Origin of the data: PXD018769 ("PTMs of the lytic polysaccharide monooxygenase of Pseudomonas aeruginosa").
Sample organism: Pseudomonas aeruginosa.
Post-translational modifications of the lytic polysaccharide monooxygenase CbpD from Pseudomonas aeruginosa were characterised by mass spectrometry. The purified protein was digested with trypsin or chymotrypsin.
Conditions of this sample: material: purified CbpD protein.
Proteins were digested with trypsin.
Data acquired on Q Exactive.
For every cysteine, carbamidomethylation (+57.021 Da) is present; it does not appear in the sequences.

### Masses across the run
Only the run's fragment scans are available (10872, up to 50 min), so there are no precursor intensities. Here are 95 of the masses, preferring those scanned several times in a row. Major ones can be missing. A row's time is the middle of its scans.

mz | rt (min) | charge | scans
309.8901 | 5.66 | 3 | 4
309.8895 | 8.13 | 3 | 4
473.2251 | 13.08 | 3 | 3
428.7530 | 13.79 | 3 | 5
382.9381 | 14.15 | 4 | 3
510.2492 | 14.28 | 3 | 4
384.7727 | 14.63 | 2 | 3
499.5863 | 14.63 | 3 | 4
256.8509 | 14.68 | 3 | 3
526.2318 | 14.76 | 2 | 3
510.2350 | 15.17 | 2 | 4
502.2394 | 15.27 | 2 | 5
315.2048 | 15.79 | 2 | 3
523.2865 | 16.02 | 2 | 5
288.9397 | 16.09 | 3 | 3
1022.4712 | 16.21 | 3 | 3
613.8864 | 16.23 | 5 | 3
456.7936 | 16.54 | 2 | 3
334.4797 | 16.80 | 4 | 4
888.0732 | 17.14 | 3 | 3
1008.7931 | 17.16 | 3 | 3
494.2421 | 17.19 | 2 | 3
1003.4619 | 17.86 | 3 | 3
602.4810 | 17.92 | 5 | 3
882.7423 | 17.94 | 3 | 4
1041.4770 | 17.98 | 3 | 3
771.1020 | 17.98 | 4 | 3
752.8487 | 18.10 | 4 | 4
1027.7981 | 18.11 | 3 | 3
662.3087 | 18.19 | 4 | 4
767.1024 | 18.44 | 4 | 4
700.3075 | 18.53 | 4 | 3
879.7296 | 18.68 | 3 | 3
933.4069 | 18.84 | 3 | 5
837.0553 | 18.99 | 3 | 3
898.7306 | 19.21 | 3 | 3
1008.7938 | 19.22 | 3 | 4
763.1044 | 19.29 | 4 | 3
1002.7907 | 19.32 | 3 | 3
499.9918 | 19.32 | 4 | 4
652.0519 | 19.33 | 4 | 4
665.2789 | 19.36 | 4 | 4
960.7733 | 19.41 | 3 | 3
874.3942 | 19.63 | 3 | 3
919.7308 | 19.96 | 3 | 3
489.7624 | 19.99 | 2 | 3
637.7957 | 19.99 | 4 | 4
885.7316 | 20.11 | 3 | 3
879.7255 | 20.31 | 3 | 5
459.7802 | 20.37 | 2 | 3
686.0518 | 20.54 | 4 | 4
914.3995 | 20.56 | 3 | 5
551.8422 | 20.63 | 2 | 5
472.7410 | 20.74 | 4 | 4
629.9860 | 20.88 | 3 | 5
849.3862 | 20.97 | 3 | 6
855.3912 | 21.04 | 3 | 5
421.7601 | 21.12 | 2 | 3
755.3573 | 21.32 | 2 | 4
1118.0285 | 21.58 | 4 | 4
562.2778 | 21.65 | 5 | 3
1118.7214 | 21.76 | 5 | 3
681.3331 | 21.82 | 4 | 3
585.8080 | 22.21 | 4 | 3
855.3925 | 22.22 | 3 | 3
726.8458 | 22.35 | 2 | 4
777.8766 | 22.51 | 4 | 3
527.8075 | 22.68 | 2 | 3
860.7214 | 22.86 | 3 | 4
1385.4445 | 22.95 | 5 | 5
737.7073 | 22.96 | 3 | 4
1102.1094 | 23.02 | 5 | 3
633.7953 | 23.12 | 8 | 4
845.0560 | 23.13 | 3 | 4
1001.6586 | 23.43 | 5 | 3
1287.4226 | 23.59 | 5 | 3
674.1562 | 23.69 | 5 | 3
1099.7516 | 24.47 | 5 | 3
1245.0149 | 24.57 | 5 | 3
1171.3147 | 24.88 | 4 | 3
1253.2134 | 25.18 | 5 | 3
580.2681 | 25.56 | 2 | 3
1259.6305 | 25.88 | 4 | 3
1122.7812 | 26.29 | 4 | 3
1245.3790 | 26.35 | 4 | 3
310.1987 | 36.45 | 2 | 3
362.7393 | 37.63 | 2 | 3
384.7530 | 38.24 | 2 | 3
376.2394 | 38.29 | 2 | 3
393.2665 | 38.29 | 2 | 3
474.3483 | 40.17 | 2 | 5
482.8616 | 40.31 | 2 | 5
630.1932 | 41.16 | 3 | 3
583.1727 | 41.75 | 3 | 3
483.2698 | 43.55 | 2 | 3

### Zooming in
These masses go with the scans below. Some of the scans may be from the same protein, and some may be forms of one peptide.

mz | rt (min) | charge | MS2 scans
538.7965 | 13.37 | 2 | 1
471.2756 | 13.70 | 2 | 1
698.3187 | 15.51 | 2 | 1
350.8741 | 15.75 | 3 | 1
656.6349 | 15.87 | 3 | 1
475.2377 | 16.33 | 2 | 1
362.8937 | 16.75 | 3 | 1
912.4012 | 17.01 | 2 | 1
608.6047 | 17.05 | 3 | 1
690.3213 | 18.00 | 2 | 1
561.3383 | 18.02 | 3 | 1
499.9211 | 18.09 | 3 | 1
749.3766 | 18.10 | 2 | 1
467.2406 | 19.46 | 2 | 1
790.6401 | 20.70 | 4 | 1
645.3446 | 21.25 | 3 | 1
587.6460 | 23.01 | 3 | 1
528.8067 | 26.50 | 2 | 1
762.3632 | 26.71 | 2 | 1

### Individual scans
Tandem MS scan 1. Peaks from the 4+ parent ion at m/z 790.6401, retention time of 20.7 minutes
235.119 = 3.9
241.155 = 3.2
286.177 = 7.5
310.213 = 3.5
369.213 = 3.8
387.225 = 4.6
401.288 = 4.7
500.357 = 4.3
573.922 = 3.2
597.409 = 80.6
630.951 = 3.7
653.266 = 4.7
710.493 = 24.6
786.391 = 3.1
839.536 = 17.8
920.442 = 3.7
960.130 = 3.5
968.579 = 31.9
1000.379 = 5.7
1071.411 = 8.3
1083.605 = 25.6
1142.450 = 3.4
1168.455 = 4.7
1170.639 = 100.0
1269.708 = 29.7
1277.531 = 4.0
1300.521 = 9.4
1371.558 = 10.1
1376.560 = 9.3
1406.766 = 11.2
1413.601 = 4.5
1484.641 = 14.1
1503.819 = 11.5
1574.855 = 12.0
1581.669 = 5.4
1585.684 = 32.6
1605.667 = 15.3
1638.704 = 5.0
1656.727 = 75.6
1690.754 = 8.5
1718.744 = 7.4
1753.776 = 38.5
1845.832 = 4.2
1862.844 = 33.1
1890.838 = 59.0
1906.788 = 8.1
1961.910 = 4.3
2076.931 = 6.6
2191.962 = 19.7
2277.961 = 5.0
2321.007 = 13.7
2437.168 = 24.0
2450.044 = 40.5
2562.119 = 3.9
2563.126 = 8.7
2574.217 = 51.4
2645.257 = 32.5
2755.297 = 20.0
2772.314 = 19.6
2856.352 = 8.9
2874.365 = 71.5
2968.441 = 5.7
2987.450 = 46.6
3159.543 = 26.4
Ion assignments: int. PH at 235.119; b3 at 286.177; int. LPV at 310.213; b4-H2O at 369.213; b4 at 387.225; y3 at 401.288; y4 at 500.357; y5 at 597.409; b17³⁺ at 630.951; y6 at 710.493; y7 at 839.536; y8 at 968.579; y9 at 1083.605; y10 at 1170.639; y11 at 1269.708; y12 at 1406.766; y13 at 1503.819; y14 at 1574.855; b14 at 1585.684; b15-H2O at 1638.704; b15 at 1656.727; b16 at 1753.776; a17 at 1862.844; b17 at 1890.838; b19 at 2076.931; b20 at 2191.962; b21 at 2321.007; y21 at 2437.168; b22 at 2450.044; b23 at 2563.126; y22 at 2574.217; y23 at 2645.257; y24-H2O at 2755.297; y25-H2O at 2856.352; y25 at 2874.365; y26 at 2987.450; parent at 3159.543
Suggested sequence: TALTQAHCEACRADAPHVSDEELPVLLR (prob. 99%)
Protein: Pterin-4-alpha-carbinolamine dehydratase (phhB, P43335)

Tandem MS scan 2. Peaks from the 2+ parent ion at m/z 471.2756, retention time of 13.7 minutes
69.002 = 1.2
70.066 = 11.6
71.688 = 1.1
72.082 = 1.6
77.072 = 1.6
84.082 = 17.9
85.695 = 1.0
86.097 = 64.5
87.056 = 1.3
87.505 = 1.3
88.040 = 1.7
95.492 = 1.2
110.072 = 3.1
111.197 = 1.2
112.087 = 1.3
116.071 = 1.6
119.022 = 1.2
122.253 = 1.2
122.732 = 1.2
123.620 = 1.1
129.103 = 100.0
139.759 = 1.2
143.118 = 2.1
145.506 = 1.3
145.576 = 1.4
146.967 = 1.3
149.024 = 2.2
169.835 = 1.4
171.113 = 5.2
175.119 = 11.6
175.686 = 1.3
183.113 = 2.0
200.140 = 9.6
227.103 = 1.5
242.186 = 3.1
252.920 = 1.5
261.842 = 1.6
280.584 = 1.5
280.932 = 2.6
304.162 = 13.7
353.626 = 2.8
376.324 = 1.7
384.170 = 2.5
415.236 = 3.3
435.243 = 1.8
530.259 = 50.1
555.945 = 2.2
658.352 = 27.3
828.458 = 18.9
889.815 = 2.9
Ion assignments: imm(P) at 70.066; imm(K-NH3) at 84.082; imm(L/I) at 86.097; imm(R-NH3) at 112.087; a2 at 143.118; b2 at 171.113; y1 at 175.119; int. PE at 227.103; int. IK at 242.186; y2 at 304.162; y4 at 530.259; y5 at 658.352; y7 at 828.458
Suggested sequence: LGIKPEER (prob. 99%)
Protein: Biotin synthase (bioB, Q9I618)

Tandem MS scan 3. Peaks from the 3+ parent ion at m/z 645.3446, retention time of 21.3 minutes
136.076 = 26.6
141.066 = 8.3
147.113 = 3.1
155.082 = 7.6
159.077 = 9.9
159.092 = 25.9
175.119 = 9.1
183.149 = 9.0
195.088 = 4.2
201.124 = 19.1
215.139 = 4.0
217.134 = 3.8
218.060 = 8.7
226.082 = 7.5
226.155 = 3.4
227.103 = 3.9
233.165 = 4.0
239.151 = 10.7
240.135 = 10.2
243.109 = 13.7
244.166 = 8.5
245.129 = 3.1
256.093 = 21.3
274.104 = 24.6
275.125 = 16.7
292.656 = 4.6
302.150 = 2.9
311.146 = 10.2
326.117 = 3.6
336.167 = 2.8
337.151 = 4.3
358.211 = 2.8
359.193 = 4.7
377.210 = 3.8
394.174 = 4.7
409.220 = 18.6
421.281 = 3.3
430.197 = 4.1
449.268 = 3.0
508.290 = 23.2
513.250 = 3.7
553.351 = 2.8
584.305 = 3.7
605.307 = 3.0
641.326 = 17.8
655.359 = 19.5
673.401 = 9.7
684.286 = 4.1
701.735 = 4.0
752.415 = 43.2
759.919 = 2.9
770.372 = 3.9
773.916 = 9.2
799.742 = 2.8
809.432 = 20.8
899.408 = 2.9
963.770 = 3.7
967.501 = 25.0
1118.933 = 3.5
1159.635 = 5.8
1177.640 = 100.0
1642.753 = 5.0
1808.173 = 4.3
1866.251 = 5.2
Ion assignments: b2-H2O at 141.066; int. GP at 155.082; b2 at 159.077; y1 at 175.119; int. PF-CO at 217.134; int. KP at 226.155; int. NQ at 243.109; int. PF at 245.129; b3-H2O at 256.093; b3 at 274.104; int. GPF at 302.150; y3 at 409.220; int. SDIN at 430.197; y4 at 508.290; y5 at 655.359; y6 at 752.415; y7 at 809.432; y9 at 967.501; y11-H2O at 1159.635; y11 at 1177.640
Suggested sequence: ASDINQKPIGTGPFVFSR (prob. 99%)
Protein: Di/tripeptide-binding protein 1 (dppA1, A0A0H2ZGV2)

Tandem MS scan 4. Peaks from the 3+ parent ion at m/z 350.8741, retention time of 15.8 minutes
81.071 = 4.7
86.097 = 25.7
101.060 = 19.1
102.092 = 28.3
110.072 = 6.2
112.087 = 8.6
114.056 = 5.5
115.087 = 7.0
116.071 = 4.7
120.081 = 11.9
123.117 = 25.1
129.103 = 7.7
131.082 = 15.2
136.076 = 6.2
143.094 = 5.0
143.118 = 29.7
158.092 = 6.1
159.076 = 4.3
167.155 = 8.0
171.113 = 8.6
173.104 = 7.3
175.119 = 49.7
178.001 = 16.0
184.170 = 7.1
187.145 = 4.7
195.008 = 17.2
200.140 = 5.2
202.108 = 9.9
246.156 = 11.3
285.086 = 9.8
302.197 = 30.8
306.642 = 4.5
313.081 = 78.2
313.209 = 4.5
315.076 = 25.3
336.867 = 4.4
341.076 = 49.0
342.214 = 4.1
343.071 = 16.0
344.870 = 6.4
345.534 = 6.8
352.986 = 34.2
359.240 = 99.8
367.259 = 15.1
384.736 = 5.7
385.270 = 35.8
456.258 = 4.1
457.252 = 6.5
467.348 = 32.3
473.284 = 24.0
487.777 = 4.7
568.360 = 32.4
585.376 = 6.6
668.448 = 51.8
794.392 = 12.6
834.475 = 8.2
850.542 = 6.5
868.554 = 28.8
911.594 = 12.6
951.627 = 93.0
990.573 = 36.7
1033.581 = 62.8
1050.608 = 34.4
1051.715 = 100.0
Ion assignments: imm(L/I) at 86.097; imm(H) at 110.072; imm(R-NH3) at 112.087; a2 at 143.118; y1-NH3 at 158.092; b2 at 171.113; y1 at 175.119; a3 at 200.140; y2 at 246.156; y3-NH3 at 342.214; parent-H2O³⁺ at 344.870; y3 at 359.240; parent at 1050.608
Suggested sequence: IGGIDHVLAR (prob. 90%)
Protein: Glyoxylate carboligase (gcl, A0A6B1Y3S7)

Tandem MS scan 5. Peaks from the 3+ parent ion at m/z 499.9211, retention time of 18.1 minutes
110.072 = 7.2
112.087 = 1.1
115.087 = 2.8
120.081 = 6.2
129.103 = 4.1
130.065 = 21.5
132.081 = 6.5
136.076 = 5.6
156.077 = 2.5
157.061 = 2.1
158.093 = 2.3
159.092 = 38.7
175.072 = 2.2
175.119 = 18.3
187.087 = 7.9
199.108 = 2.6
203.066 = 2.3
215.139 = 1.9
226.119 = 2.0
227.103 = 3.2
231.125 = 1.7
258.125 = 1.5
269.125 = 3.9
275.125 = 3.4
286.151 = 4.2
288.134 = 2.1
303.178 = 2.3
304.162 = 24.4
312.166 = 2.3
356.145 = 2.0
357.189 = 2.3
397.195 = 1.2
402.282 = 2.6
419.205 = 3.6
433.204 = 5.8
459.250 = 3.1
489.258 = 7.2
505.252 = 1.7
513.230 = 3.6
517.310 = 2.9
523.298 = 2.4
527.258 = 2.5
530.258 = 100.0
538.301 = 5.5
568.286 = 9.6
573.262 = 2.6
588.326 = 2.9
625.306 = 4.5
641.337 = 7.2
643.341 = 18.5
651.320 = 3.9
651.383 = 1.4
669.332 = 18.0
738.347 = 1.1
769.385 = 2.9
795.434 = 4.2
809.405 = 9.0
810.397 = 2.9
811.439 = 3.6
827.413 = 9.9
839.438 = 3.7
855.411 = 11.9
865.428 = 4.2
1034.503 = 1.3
Ion assignments: imm(R-NH3) at 112.087; y1-NH3 at 158.093; imm(W) at 159.092; y1 at 175.119; int. PE-CO at 199.108; int. PE at 227.103; b2-NH3 at 269.125; b2 at 286.151; int. TW at 288.134; y2 at 304.162; int. PEE at 356.145; b3 at 357.189; b7-H2O²⁺ at 419.205; y3 at 433.204; y4-NH3 at 513.230; y4 at 530.258; b5 at 568.286; a6 at 641.337; y5 at 643.341; b6-H2O at 651.320; b6 at 669.332; a7 at 827.413; b7 at 855.411
Suggested sequence: ERAPNTWLPEER (prob. 99%)
Protein: 2,3-dehydroadipyl-CoA hydratase (paaF_2, A0A069Q781)

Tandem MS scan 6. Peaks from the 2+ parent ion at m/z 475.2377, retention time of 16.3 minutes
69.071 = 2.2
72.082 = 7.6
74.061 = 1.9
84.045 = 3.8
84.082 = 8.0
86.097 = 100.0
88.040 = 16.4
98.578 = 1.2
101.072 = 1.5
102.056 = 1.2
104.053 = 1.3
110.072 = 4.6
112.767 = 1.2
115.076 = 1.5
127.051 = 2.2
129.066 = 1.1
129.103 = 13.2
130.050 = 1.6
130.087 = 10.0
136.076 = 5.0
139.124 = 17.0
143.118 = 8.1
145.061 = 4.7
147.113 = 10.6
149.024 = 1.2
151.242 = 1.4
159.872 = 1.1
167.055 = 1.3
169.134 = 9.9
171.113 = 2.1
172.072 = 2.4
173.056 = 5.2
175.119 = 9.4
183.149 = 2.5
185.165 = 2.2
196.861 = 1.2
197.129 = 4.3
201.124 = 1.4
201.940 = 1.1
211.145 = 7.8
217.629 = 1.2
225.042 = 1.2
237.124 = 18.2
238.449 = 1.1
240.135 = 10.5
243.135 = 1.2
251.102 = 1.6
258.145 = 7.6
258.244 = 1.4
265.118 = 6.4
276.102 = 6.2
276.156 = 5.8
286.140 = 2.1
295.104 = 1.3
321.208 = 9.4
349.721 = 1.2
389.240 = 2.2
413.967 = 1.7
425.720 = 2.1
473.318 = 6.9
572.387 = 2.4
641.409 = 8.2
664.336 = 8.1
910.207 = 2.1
Ion assignments: imm(E-H2O) at 84.045; imm(K-NH3) at 84.082; imm(L/I) at 86.097; a1 at 88.040; imm(Q) at 101.072; imm(E) at 102.056; imm(M) at 104.053; y1-H2O at 129.103; y1-NH3 at 130.087; int. GI-CO at 143.118; a2 at 145.061; y1 at 147.113; int. GI at 171.113; b2 at 173.056; int. LE at 243.135; a3 at 258.145; int. M(ox)Q at 276.102; y2 at 276.156; b3 at 286.140; y3 at 389.240; y5 at 664.336
Suggested sequence: DGIM(ox)QLEK (prob. 98%)
Protein: Pterin-4-alpha-carbinolamine dehydratase (phhB, P43335)

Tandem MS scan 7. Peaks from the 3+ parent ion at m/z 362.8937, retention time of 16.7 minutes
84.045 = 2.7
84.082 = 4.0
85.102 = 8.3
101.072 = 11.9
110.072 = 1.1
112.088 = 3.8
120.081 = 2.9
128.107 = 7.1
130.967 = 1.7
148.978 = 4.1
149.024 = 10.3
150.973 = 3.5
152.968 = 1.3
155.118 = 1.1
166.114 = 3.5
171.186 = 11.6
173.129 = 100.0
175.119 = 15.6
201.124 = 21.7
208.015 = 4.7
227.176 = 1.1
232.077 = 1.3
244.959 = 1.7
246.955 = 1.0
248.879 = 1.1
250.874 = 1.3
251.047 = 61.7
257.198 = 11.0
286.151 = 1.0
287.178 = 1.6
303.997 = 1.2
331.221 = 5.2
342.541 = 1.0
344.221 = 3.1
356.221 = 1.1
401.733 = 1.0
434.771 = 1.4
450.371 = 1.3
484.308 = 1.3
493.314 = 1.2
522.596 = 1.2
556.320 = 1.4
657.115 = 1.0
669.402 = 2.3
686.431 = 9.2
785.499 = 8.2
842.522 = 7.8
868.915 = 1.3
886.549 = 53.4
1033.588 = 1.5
Ion assignments: imm(E-H2O) at 84.045; imm(R-NH3) at 112.088; y2²⁺ at 166.114; a2 at 173.129; y1 at 175.119; b2 at 201.124; int. LI at 227.176; int. ER at 286.151; y4²⁺ at 287.178; y2 at 331.221; int. LIE at 356.221; y7-H2O²⁺ at 434.771; y8-H2O²⁺ at 484.308; y8²⁺ at 493.314; y4-NH3 at 556.320; y5-NH3 at 669.402; y5 at 686.431; y6 at 785.499; y7 at 886.549
Suggested sequence: TVTVLIERR (prob. 99%)
Protein: Small ribosomal subunit protein uS17 (rpsQ, Q9HWE4)

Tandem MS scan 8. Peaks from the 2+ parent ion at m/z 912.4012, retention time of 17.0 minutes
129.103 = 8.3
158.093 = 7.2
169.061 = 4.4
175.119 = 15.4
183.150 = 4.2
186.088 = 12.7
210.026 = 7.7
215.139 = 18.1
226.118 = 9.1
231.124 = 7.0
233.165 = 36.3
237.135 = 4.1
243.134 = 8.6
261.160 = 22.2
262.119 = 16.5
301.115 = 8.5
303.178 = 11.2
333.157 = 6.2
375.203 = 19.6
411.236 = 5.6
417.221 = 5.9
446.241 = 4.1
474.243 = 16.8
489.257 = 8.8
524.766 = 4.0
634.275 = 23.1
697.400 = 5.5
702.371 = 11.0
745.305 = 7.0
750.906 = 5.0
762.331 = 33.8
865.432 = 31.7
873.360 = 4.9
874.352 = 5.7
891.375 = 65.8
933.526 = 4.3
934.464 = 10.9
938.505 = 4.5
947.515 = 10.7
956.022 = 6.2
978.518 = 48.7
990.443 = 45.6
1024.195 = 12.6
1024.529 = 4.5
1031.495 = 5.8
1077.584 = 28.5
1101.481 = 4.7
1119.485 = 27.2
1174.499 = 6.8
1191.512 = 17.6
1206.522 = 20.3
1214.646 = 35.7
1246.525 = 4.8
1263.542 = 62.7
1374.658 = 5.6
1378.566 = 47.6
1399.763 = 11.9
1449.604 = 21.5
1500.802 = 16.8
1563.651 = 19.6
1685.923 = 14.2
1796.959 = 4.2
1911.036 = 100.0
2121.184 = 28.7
Ion assignments: y1-NH3 at 158.093; y1 at 175.119; int. NA at 186.088; a2 at 233.165; b2 at 261.160; int. FN at 262.119; int. NAD at 301.115; y3 at 303.178; int. FNA at 333.157; b3 at 375.203; y4 at 417.221; b4 at 446.241; y5 at 474.243; y6 at 634.275; y7-NH3 at 745.305; y7 at 762.331; y8-H2O at 873.360; y8-NH3 at 874.352; y8 at 891.375; y9 at 990.443; y10-H2O at 1101.481; y10 at 1119.485; y11 at 1206.522; y12-NH3 at 1246.525; y12 at 1263.542; y13 at 1378.566; y14 at 1449.604; y15 at 1563.651
Suggested sequence: IFNADGSEVEQCGNGAR (prob. 99%)
Protein: Diaminopimelate epimerase (dapF, Q51564)

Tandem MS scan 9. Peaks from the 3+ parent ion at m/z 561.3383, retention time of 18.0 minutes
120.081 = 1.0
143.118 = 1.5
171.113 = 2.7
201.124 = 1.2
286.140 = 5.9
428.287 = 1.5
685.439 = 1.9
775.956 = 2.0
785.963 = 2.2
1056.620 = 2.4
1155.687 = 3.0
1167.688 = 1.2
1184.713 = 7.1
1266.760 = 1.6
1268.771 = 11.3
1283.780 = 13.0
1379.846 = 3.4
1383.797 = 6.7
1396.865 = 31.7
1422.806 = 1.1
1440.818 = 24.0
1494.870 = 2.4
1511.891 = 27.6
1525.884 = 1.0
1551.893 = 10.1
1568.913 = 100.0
Ion assignments: a2 at 143.118; b2 at 171.113; y2-NH3 at 201.124; b3 at 286.140; y4 at 428.287; y6 at 685.439; y14-H2O²⁺ at 775.956; y10-NH3 at 1167.688; y10 at 1184.713; y11-NH3 at 1266.760; y11 at 1283.780; y12-NH3 at 1379.846; y12 at 1396.865; y13-NH3 at 1494.870; y13 at 1511.891; y14-NH3 at 1551.893; y14 at 1568.913
Suggested sequence: IGDLVTIRETRPLAK (prob. 99%)
Protein: Small ribosomal subunit protein uS17 (rpsQ, Q9HWE4)

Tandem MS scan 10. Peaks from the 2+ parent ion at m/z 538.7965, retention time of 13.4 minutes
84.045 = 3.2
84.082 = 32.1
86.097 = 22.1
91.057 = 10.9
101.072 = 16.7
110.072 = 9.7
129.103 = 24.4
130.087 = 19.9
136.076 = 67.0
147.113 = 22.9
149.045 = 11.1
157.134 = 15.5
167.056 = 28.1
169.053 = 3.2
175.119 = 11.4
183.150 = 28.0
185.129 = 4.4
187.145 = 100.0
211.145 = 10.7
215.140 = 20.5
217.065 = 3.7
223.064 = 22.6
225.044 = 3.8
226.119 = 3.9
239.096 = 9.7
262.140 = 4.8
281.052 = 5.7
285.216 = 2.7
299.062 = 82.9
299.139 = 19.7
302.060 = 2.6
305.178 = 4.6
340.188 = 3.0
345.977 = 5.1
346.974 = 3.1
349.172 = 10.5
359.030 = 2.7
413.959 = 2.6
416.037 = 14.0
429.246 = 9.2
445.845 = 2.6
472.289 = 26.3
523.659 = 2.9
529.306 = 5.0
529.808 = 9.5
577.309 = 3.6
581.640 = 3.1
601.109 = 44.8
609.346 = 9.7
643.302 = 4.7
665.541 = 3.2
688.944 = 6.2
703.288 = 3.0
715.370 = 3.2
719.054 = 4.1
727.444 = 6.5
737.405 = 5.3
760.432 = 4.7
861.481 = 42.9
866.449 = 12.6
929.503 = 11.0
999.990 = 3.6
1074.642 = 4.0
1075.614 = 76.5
Ion assignments: imm(E-H2O) at 84.045; imm(L/I) at 86.097; imm(Q) at 101.072; imm(H) at 110.072; y1 at 175.119; a2 at 183.150; b2 at 211.145; y5²⁺ at 305.178; b3 at 340.188; y4 at 472.289; y5 at 609.346; y6 at 737.405; y7 at 866.449
Suggested sequence: PLEQHPLSR (prob. 90%)
Protein: DUF465 domain-containing protein (GNQ48_16005, A0A071KQ95)

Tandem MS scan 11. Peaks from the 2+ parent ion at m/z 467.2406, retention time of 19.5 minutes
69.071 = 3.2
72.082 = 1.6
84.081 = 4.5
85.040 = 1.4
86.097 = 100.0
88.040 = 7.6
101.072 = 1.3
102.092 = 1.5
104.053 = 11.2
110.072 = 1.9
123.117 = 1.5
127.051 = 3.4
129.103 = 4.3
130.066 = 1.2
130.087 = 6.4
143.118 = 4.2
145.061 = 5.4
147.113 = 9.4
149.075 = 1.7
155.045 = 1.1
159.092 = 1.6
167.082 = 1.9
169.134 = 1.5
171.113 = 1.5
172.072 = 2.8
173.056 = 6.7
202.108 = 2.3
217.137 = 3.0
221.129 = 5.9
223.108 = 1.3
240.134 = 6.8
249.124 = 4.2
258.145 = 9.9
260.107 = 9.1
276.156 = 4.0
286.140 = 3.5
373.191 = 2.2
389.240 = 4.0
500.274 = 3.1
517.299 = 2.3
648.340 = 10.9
Against scan 6, this peptide measures about 15.99 Da lighter. The peaks in common include that scan's b2, b3, y1, y2 and y3. Moved by the same mass: that scan's y5 to 648.340.
Ion assignments: imm(K-NH3) at 84.081; imm(L/I) at 86.097; a1 at 88.040; imm(Q) at 101.072; imm(M) at 104.053; y1-H2O at 129.103; y1-NH3 at 130.087; int. GI-CO at 143.118; a2 at 145.061; y1 at 147.113; b2-H2O at 155.045; int. GI at 171.113; b2 at 173.056; a3 at 258.145; int. MQ at 260.107; y2 at 276.156; b3 at 286.140; int. IMQ at 373.191; y3 at 389.240; y4-NH3 at 500.274; y4 at 517.299; y5 at 648.340
Suggested sequence: DGIMQLEK (prob. 99%)
Protein: Pterin-4-alpha-carbinolamine dehydratase (phhB, P43335)

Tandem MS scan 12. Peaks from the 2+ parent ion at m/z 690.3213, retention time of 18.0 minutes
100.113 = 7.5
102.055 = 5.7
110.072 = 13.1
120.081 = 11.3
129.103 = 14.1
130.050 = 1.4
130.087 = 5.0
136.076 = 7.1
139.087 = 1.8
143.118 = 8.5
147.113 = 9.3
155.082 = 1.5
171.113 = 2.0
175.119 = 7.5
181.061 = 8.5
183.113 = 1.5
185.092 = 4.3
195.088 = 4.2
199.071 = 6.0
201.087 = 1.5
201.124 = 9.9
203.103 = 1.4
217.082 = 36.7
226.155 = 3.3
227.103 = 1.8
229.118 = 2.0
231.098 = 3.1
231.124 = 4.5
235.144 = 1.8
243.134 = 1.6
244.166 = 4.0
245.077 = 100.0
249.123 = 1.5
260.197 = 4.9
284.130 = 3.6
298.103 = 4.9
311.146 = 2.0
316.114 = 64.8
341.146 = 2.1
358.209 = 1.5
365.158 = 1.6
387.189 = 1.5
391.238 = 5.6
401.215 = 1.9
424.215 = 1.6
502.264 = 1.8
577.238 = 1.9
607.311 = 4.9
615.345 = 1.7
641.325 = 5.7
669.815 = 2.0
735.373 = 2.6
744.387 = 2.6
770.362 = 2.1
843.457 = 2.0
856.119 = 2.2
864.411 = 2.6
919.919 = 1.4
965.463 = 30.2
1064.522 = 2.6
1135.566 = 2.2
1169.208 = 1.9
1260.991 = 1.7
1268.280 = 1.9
Ion assignments: imm(E) at 102.055; y1-H2O at 129.103; y1-NH3 at 130.087; int. AV-CO at 143.118; y1 at 147.113; int. AV at 171.113; int. VT-H2O at 183.113; int. EA at 201.087; int. VT at 201.124; int. TE-CO at 203.103; a2 at 217.082; int. TE at 231.098; b2 at 245.077; y2 at 260.197; b3-H2O at 298.103; b3 at 316.114; y3 at 391.238; y5 at 607.311; y6 at 735.373; y7 at 864.411; y8 at 965.463; y9 at 1064.522; y10 at 1135.566
Suggested sequence: DEAVTEQSEMLK (prob. 99%)
Protein: Small ribosomal subunit protein bS6 (rpsF, Q9HUM9)

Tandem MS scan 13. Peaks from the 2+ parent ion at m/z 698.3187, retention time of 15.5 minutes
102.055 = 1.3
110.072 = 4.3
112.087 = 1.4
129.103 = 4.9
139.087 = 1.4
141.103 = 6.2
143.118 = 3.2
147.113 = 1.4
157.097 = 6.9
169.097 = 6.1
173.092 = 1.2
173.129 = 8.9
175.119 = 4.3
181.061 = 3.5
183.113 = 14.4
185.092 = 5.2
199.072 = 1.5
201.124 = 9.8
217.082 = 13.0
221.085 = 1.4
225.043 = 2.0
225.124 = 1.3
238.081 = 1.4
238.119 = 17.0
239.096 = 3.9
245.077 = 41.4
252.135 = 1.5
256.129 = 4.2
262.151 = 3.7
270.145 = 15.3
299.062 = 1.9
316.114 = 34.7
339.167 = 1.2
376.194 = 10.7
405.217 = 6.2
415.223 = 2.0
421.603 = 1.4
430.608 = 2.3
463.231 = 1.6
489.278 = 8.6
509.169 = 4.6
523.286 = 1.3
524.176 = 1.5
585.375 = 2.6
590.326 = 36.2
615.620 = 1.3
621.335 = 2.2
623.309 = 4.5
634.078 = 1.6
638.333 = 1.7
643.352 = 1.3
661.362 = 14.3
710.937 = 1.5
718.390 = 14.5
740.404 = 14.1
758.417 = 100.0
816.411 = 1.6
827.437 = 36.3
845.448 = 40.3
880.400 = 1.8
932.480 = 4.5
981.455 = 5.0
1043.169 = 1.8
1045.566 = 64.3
Relative to scan 12, this peptide measures about 15.99 Da heavier. The peaks in common include scan 12's b2, b3 and y1. Moved by the same mass: that scan's y5 to 623.309, y8 to 981.455.
Ion assignments: imm(E) at 102.055; y1-H2O at 129.103; y1 at 147.113; a2 at 217.082; b2 at 245.077; b3 at 316.114; y5 at 623.309; y7-CH4SO at 816.411; y8 at 981.455
Suggested sequence: DEAVTEQSEM(ox)LK (prob. 95%)
Protein: Small ribosomal subunit protein bS6 (rpsF, Q9HUM9)

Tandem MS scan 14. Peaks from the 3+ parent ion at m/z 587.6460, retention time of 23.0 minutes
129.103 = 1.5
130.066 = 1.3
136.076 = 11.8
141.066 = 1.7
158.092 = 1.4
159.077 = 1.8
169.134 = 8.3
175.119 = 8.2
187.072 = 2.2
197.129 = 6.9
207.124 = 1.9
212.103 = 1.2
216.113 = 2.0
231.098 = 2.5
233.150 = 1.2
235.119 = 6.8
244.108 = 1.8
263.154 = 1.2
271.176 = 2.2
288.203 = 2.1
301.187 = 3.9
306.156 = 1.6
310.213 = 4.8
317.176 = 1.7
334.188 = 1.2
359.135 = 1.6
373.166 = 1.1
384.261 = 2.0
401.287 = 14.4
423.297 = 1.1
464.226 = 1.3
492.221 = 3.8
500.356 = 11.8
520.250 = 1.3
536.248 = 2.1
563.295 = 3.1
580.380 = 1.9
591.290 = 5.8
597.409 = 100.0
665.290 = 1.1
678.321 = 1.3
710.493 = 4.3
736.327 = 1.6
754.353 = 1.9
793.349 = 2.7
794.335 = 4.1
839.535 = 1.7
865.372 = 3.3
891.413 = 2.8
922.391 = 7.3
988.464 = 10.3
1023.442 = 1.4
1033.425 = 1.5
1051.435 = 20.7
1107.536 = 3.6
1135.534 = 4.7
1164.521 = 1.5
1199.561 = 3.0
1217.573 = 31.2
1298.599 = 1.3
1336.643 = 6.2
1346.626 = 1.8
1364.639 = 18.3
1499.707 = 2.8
Compared with scan 1, the neutral mass is about 1398.62 Da lighter. Recurring here: scan 1's y3, y4, y5, y6 and y7. Moved by the same mass: scan 1's b14 to 187.072 (b2 here), b17 to 492.221 (b5 here), b19 to 678.321 (b7 here), b20 to 793.349 (b8 here), b21 to 922.391 (b9 here).
Ion assignments: y1-NH3 at 158.092; a2 at 159.077; int. PV-CO at 169.134; y1 at 175.119; b2 at 187.072; int. PV at 197.129; int. PH-CO at 207.124; int. PH at 235.119; y2-NH3 at 271.176; y2 at 288.203; int. APH at 306.156; int. LPV at 310.213; int. PHV at 334.188; y3-NH3 at 384.261; y3 at 401.287; int. LPVL at 423.297; a5 at 464.226; b5 at 492.221; y4 at 500.356; int. PHVSD at 536.248; a6 at 563.295; y5-NH3 at 580.380; b6 at 591.290; y5 at 597.409; int. PHVSDE at 665.290; b7 at 678.321; y6 at 710.493; b8 at 793.349; y7 at 839.535; b9 at 922.391; a10 at 1023.442; b10-H2O at 1033.425; b10 at 1051.435; b11 at 1164.521
Suggested sequence: ADAPHVSDEELPVLLR (prob. 99%)
Protein: Pterin-4-alpha-carbinolamine dehydratase (phhB, P43335)

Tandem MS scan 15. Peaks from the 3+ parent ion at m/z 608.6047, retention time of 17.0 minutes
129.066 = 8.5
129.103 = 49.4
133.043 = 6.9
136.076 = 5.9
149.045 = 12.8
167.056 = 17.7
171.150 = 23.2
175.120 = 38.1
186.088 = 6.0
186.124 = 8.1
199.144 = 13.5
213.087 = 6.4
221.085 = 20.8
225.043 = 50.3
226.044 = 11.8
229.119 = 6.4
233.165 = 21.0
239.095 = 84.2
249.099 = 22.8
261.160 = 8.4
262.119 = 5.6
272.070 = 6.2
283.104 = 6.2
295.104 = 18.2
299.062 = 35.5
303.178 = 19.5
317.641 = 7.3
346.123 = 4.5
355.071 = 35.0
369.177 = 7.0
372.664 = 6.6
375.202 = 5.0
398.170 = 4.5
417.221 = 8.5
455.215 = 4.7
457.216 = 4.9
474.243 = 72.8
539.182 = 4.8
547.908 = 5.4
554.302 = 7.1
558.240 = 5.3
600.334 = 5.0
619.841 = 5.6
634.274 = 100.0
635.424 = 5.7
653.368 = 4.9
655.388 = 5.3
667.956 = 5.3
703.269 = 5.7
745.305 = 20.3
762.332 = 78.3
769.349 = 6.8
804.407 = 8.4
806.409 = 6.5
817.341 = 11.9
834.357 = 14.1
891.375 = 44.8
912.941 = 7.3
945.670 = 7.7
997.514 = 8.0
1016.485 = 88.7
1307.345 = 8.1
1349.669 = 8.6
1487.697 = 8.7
Same neutral mass as scan 8, at another charge and at about the same time. The peaks in common include scan 8's b3, y1, y3, y4, y5, y6, y7 and y8.
Ion assignments: imm(C(cam)) at 133.043; y1 at 175.120; a2 at 233.165; b2 at 261.160; y3 at 303.178; y6²⁺ at 317.641; b3 at 375.202; y4 at 417.221; y5-NH3 at 457.216; y5 at 474.243; y6 at 634.274; y7-NH3 at 745.305; y7 at 762.332; b8-NH3 at 817.341; b8 at 834.357; y8 at 891.375
Suggested sequence: IFNADGSEVEQCGNGAR (prob. 99%)
Protein: Diaminopimelate epimerase (dapF, Q51564)

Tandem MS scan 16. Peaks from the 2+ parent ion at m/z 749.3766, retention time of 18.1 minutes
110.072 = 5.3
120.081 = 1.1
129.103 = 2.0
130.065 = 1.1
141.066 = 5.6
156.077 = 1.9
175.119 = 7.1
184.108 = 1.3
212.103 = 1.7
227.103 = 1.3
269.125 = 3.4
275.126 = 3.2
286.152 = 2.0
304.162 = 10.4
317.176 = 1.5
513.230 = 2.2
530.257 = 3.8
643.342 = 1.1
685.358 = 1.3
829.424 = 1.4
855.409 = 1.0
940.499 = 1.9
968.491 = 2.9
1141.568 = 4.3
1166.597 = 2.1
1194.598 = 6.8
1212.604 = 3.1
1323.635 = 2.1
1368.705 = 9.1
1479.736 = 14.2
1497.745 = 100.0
Same neutral mass as scan 5, at another charge and at about the same time. Shared peaks include scan 5's b2, b7, y1, y2, y4 and y5.
Ion assignments: y1 at 175.119; b2-NH3 at 269.125; b2 at 286.152; y2 at 304.162; y4-NH3 at 513.230; y4 at 530.257; y5 at 643.342; y6 at 829.424; b7 at 855.409; a8 at 940.499; b8 at 968.491; y9 at 1141.568; a10 at 1166.597; b10 at 1194.598; y10 at 1212.604; b11 at 1323.635; y11 at 1368.705; parent at 1497.745
Suggested sequence: ERAPNTWLPEER (prob. 99%)
Protein: 2,3-dehydroadipyl-CoA hydratase (paaF_2, A0A069Q781)

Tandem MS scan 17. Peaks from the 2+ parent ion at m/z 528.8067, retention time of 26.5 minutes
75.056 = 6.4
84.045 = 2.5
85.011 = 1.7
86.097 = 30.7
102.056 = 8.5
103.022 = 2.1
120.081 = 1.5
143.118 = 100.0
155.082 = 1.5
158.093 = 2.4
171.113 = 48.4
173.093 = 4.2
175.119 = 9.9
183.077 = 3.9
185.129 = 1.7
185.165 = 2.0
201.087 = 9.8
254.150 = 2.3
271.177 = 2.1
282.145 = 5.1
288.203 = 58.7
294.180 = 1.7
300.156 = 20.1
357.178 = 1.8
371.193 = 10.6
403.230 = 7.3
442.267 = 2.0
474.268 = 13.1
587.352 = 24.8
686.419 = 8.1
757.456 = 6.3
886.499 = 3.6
Ion assignments: imm(E-H2O) at 84.045; imm(L/I) at 86.097; imm(E) at 102.056; a2 at 143.118; y1-NH3 at 158.093; b2 at 171.113; int. EA-CO at 173.093; y1 at 175.119; int. EA-H2O at 183.077; int. LA at 185.129; int. EA at 201.087; y2-NH3 at 271.177; b3-H2O at 282.145; y2 at 288.203; y5²⁺ at 294.180; b3 at 300.156; b4 at 371.193; y3 at 403.230; y4 at 474.268; y5 at 587.352; y6 at 686.419; y7 at 757.456; y8 at 886.499
Suggested sequence: GIEAVLADLR (prob. 99%)
Protein: Large ribosomal subunit protein bL28 (rpmB, Q9HTN8)

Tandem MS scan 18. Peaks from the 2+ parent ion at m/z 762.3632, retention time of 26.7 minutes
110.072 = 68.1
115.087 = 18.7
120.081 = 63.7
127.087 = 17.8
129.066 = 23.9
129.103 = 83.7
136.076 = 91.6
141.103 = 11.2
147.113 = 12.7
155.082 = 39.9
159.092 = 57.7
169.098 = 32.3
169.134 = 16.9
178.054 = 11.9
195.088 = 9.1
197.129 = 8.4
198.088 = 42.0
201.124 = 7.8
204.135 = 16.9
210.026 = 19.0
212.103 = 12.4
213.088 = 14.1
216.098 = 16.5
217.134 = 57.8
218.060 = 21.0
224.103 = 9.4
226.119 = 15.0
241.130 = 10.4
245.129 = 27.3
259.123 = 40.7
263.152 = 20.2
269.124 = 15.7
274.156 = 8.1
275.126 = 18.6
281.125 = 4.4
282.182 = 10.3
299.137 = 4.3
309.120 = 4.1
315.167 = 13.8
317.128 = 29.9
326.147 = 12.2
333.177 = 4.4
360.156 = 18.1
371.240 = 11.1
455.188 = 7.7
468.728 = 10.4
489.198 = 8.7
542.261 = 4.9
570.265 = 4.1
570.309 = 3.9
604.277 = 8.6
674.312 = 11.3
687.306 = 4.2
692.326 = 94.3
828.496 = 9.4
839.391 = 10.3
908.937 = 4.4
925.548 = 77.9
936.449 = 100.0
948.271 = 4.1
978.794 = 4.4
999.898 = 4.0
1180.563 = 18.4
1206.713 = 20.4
Ion assignments: imm(F) at 120.081; b2 at 129.066; y1-H2O at 129.103; y1 at 147.113; b3-H2O at 198.088; y2 at 204.135; b3 at 216.098; int. AGP at 226.119; b4-H2O at 269.124; y3-H2O at 315.167; b5-H2O at 326.147; y3 at 333.177; int. PFD at 360.156; y8²⁺ at 468.728; int. PFDE at 489.198; y9²⁺ at 542.261; b7-H2O at 570.265; int. PFPFD at 604.277; y6-H2O at 674.312; y6 at 692.326; y7 at 839.391; y8 at 936.449; y10 at 1180.563
Suggested sequence: AGSAGPFPFPFDEGK (prob. 99%)
Protein: Sulfatase-modifying factor enzyme-like domain-containing protein (ALP65_01525, A0A3M5DJR8)

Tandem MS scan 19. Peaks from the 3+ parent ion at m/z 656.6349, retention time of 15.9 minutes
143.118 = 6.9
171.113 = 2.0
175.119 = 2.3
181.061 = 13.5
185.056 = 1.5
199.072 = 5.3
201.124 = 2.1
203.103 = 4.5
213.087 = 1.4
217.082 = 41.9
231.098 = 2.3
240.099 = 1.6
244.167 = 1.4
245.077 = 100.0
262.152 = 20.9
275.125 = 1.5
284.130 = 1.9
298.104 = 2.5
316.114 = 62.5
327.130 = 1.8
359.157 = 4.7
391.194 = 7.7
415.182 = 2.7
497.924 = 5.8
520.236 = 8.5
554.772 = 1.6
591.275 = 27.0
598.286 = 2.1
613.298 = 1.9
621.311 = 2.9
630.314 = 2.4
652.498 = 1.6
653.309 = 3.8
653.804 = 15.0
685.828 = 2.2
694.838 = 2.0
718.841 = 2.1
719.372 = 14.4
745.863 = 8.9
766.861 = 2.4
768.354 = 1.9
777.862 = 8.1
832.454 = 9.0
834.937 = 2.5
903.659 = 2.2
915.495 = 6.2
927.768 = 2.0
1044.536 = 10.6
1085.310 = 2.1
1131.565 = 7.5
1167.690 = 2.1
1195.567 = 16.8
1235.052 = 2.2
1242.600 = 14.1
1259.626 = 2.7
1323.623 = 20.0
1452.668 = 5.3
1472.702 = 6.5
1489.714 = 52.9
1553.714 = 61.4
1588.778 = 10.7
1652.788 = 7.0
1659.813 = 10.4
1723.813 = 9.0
Against scan 13, the neutral mass is about 572.26 Da heavier. Recurring here: scan 13's b2 and b3. Shifted by that mass: scan 13's y1 to 719.372 (y6 here), y5 to 1195.567 (y10 here), y8 to 1553.714 (y13 here).
Ion assignments: int. AV-CO at 143.118; int. AV at 171.113; y1 at 175.119; int. VT at 201.124; int. TE-CO at 203.103; int. TE-H2O at 213.087; a2 at 217.082; int. TE at 231.098; b2 at 245.077; y2 at 262.152; b3-H2O at 298.104; b3 at 316.114; int. TEQ at 359.157; y3 at 391.194; b4 at 415.182; y4 at 520.236; y9²⁺ at 554.772; y5 at 591.275; y10²⁺ at 598.286; y11-H2O²⁺ at 653.309; y11-NH3²⁺ at 653.804; y6 at 719.372; y13-H2O²⁺ at 768.354; y7 at 832.454; y8-CH4SO at 915.495; y9-CH4SO at 1044.536; y10-CH4SO at 1131.565; y10 at 1195.567; y11-CH4SO at 1259.626; y11 at 1323.623; y12 at 1452.668; y13-CH4SO at 1489.714; y13 at 1553.714; y14-CH4SO at 1588.778; y14 at 1652.788; y15-CH4SO at 1659.813; y15 at 1723.813
Suggested sequence: DEAVTEQSEM(ox)LKAEESR (prob. 99%)
Protein: Small ribosomal subunit protein bS6 (rpsF, Q9HUM9)

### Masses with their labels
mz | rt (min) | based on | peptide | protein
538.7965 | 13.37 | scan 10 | PLEQHPLSR | DUF465 domain-containing protein (A0A071KQ95)
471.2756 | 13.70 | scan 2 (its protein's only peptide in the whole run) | LGIKPEER | bioB (rests on one peptide)
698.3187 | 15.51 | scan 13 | DEAVTEQSEM(ox)LK | rpsF
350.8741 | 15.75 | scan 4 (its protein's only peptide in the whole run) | IGGIDHVLAR | gcl (rests on one peptide)
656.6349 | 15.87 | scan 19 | DEAVTEQSEM(ox)LKAEESR | rpsF
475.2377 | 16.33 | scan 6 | DGIM(ox)QLEK | phhB
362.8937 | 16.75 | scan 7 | TVTVLIERR | rpsQ
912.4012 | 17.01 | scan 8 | IFNADGSEVEQCGNGAR | dapF
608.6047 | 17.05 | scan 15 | IFNADGSEVEQCGNGAR | dapF
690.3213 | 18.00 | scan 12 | DEAVTEQSEMLK | rpsF
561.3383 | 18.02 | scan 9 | IGDLVTIRETRPLAK | rpsQ
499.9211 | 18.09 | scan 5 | ERAPNTWLPEER | 2,3-dehydroadipyl-CoA hydratase (A0A069Q781)
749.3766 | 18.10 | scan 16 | ERAPNTWLPEER | 2,3-dehydroadipyl-CoA hydratase (A0A069Q781)
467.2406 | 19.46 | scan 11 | DGIMQLEK | phhB
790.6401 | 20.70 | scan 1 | TALTQAHCEACRADAPHVSDEELPVLLR | phhB
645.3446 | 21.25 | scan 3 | ASDINQKPIGTGPFVFSR | dppA1
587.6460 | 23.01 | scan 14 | ADAPHVSDEELPVLLR | phhB
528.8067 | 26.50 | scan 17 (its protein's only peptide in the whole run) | GIEAVLADLR | rpmB (rests on one peptide)
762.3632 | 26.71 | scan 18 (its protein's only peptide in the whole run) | AGSAGPFPFPFDEGK | Sulfatase-modifying factor enzyme-like domain-containing protein (A0A3M5DJR8) (rests on one peptide)

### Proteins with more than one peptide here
- Scans 1, 6, 11 and 14: 3 peptides of Pterin-4-alpha-carbinolamine dehydratase (phhB, P43335). These scans cover residues 2-29 and 40-47 of its 118 residues.
- Scans 7 and 9: 2 peptides of Small ribosomal subunit protein uS17 (rpsQ, Q9HWE4). These scans cover residues 23-31 and 58-72 of its 88 residues.
- Scans 12, 13 and 19: 2 peptides of Small ribosomal subunit protein bS6 (rpsF, Q9HUM9). These scans cover residues 93-109 of its 139 residues.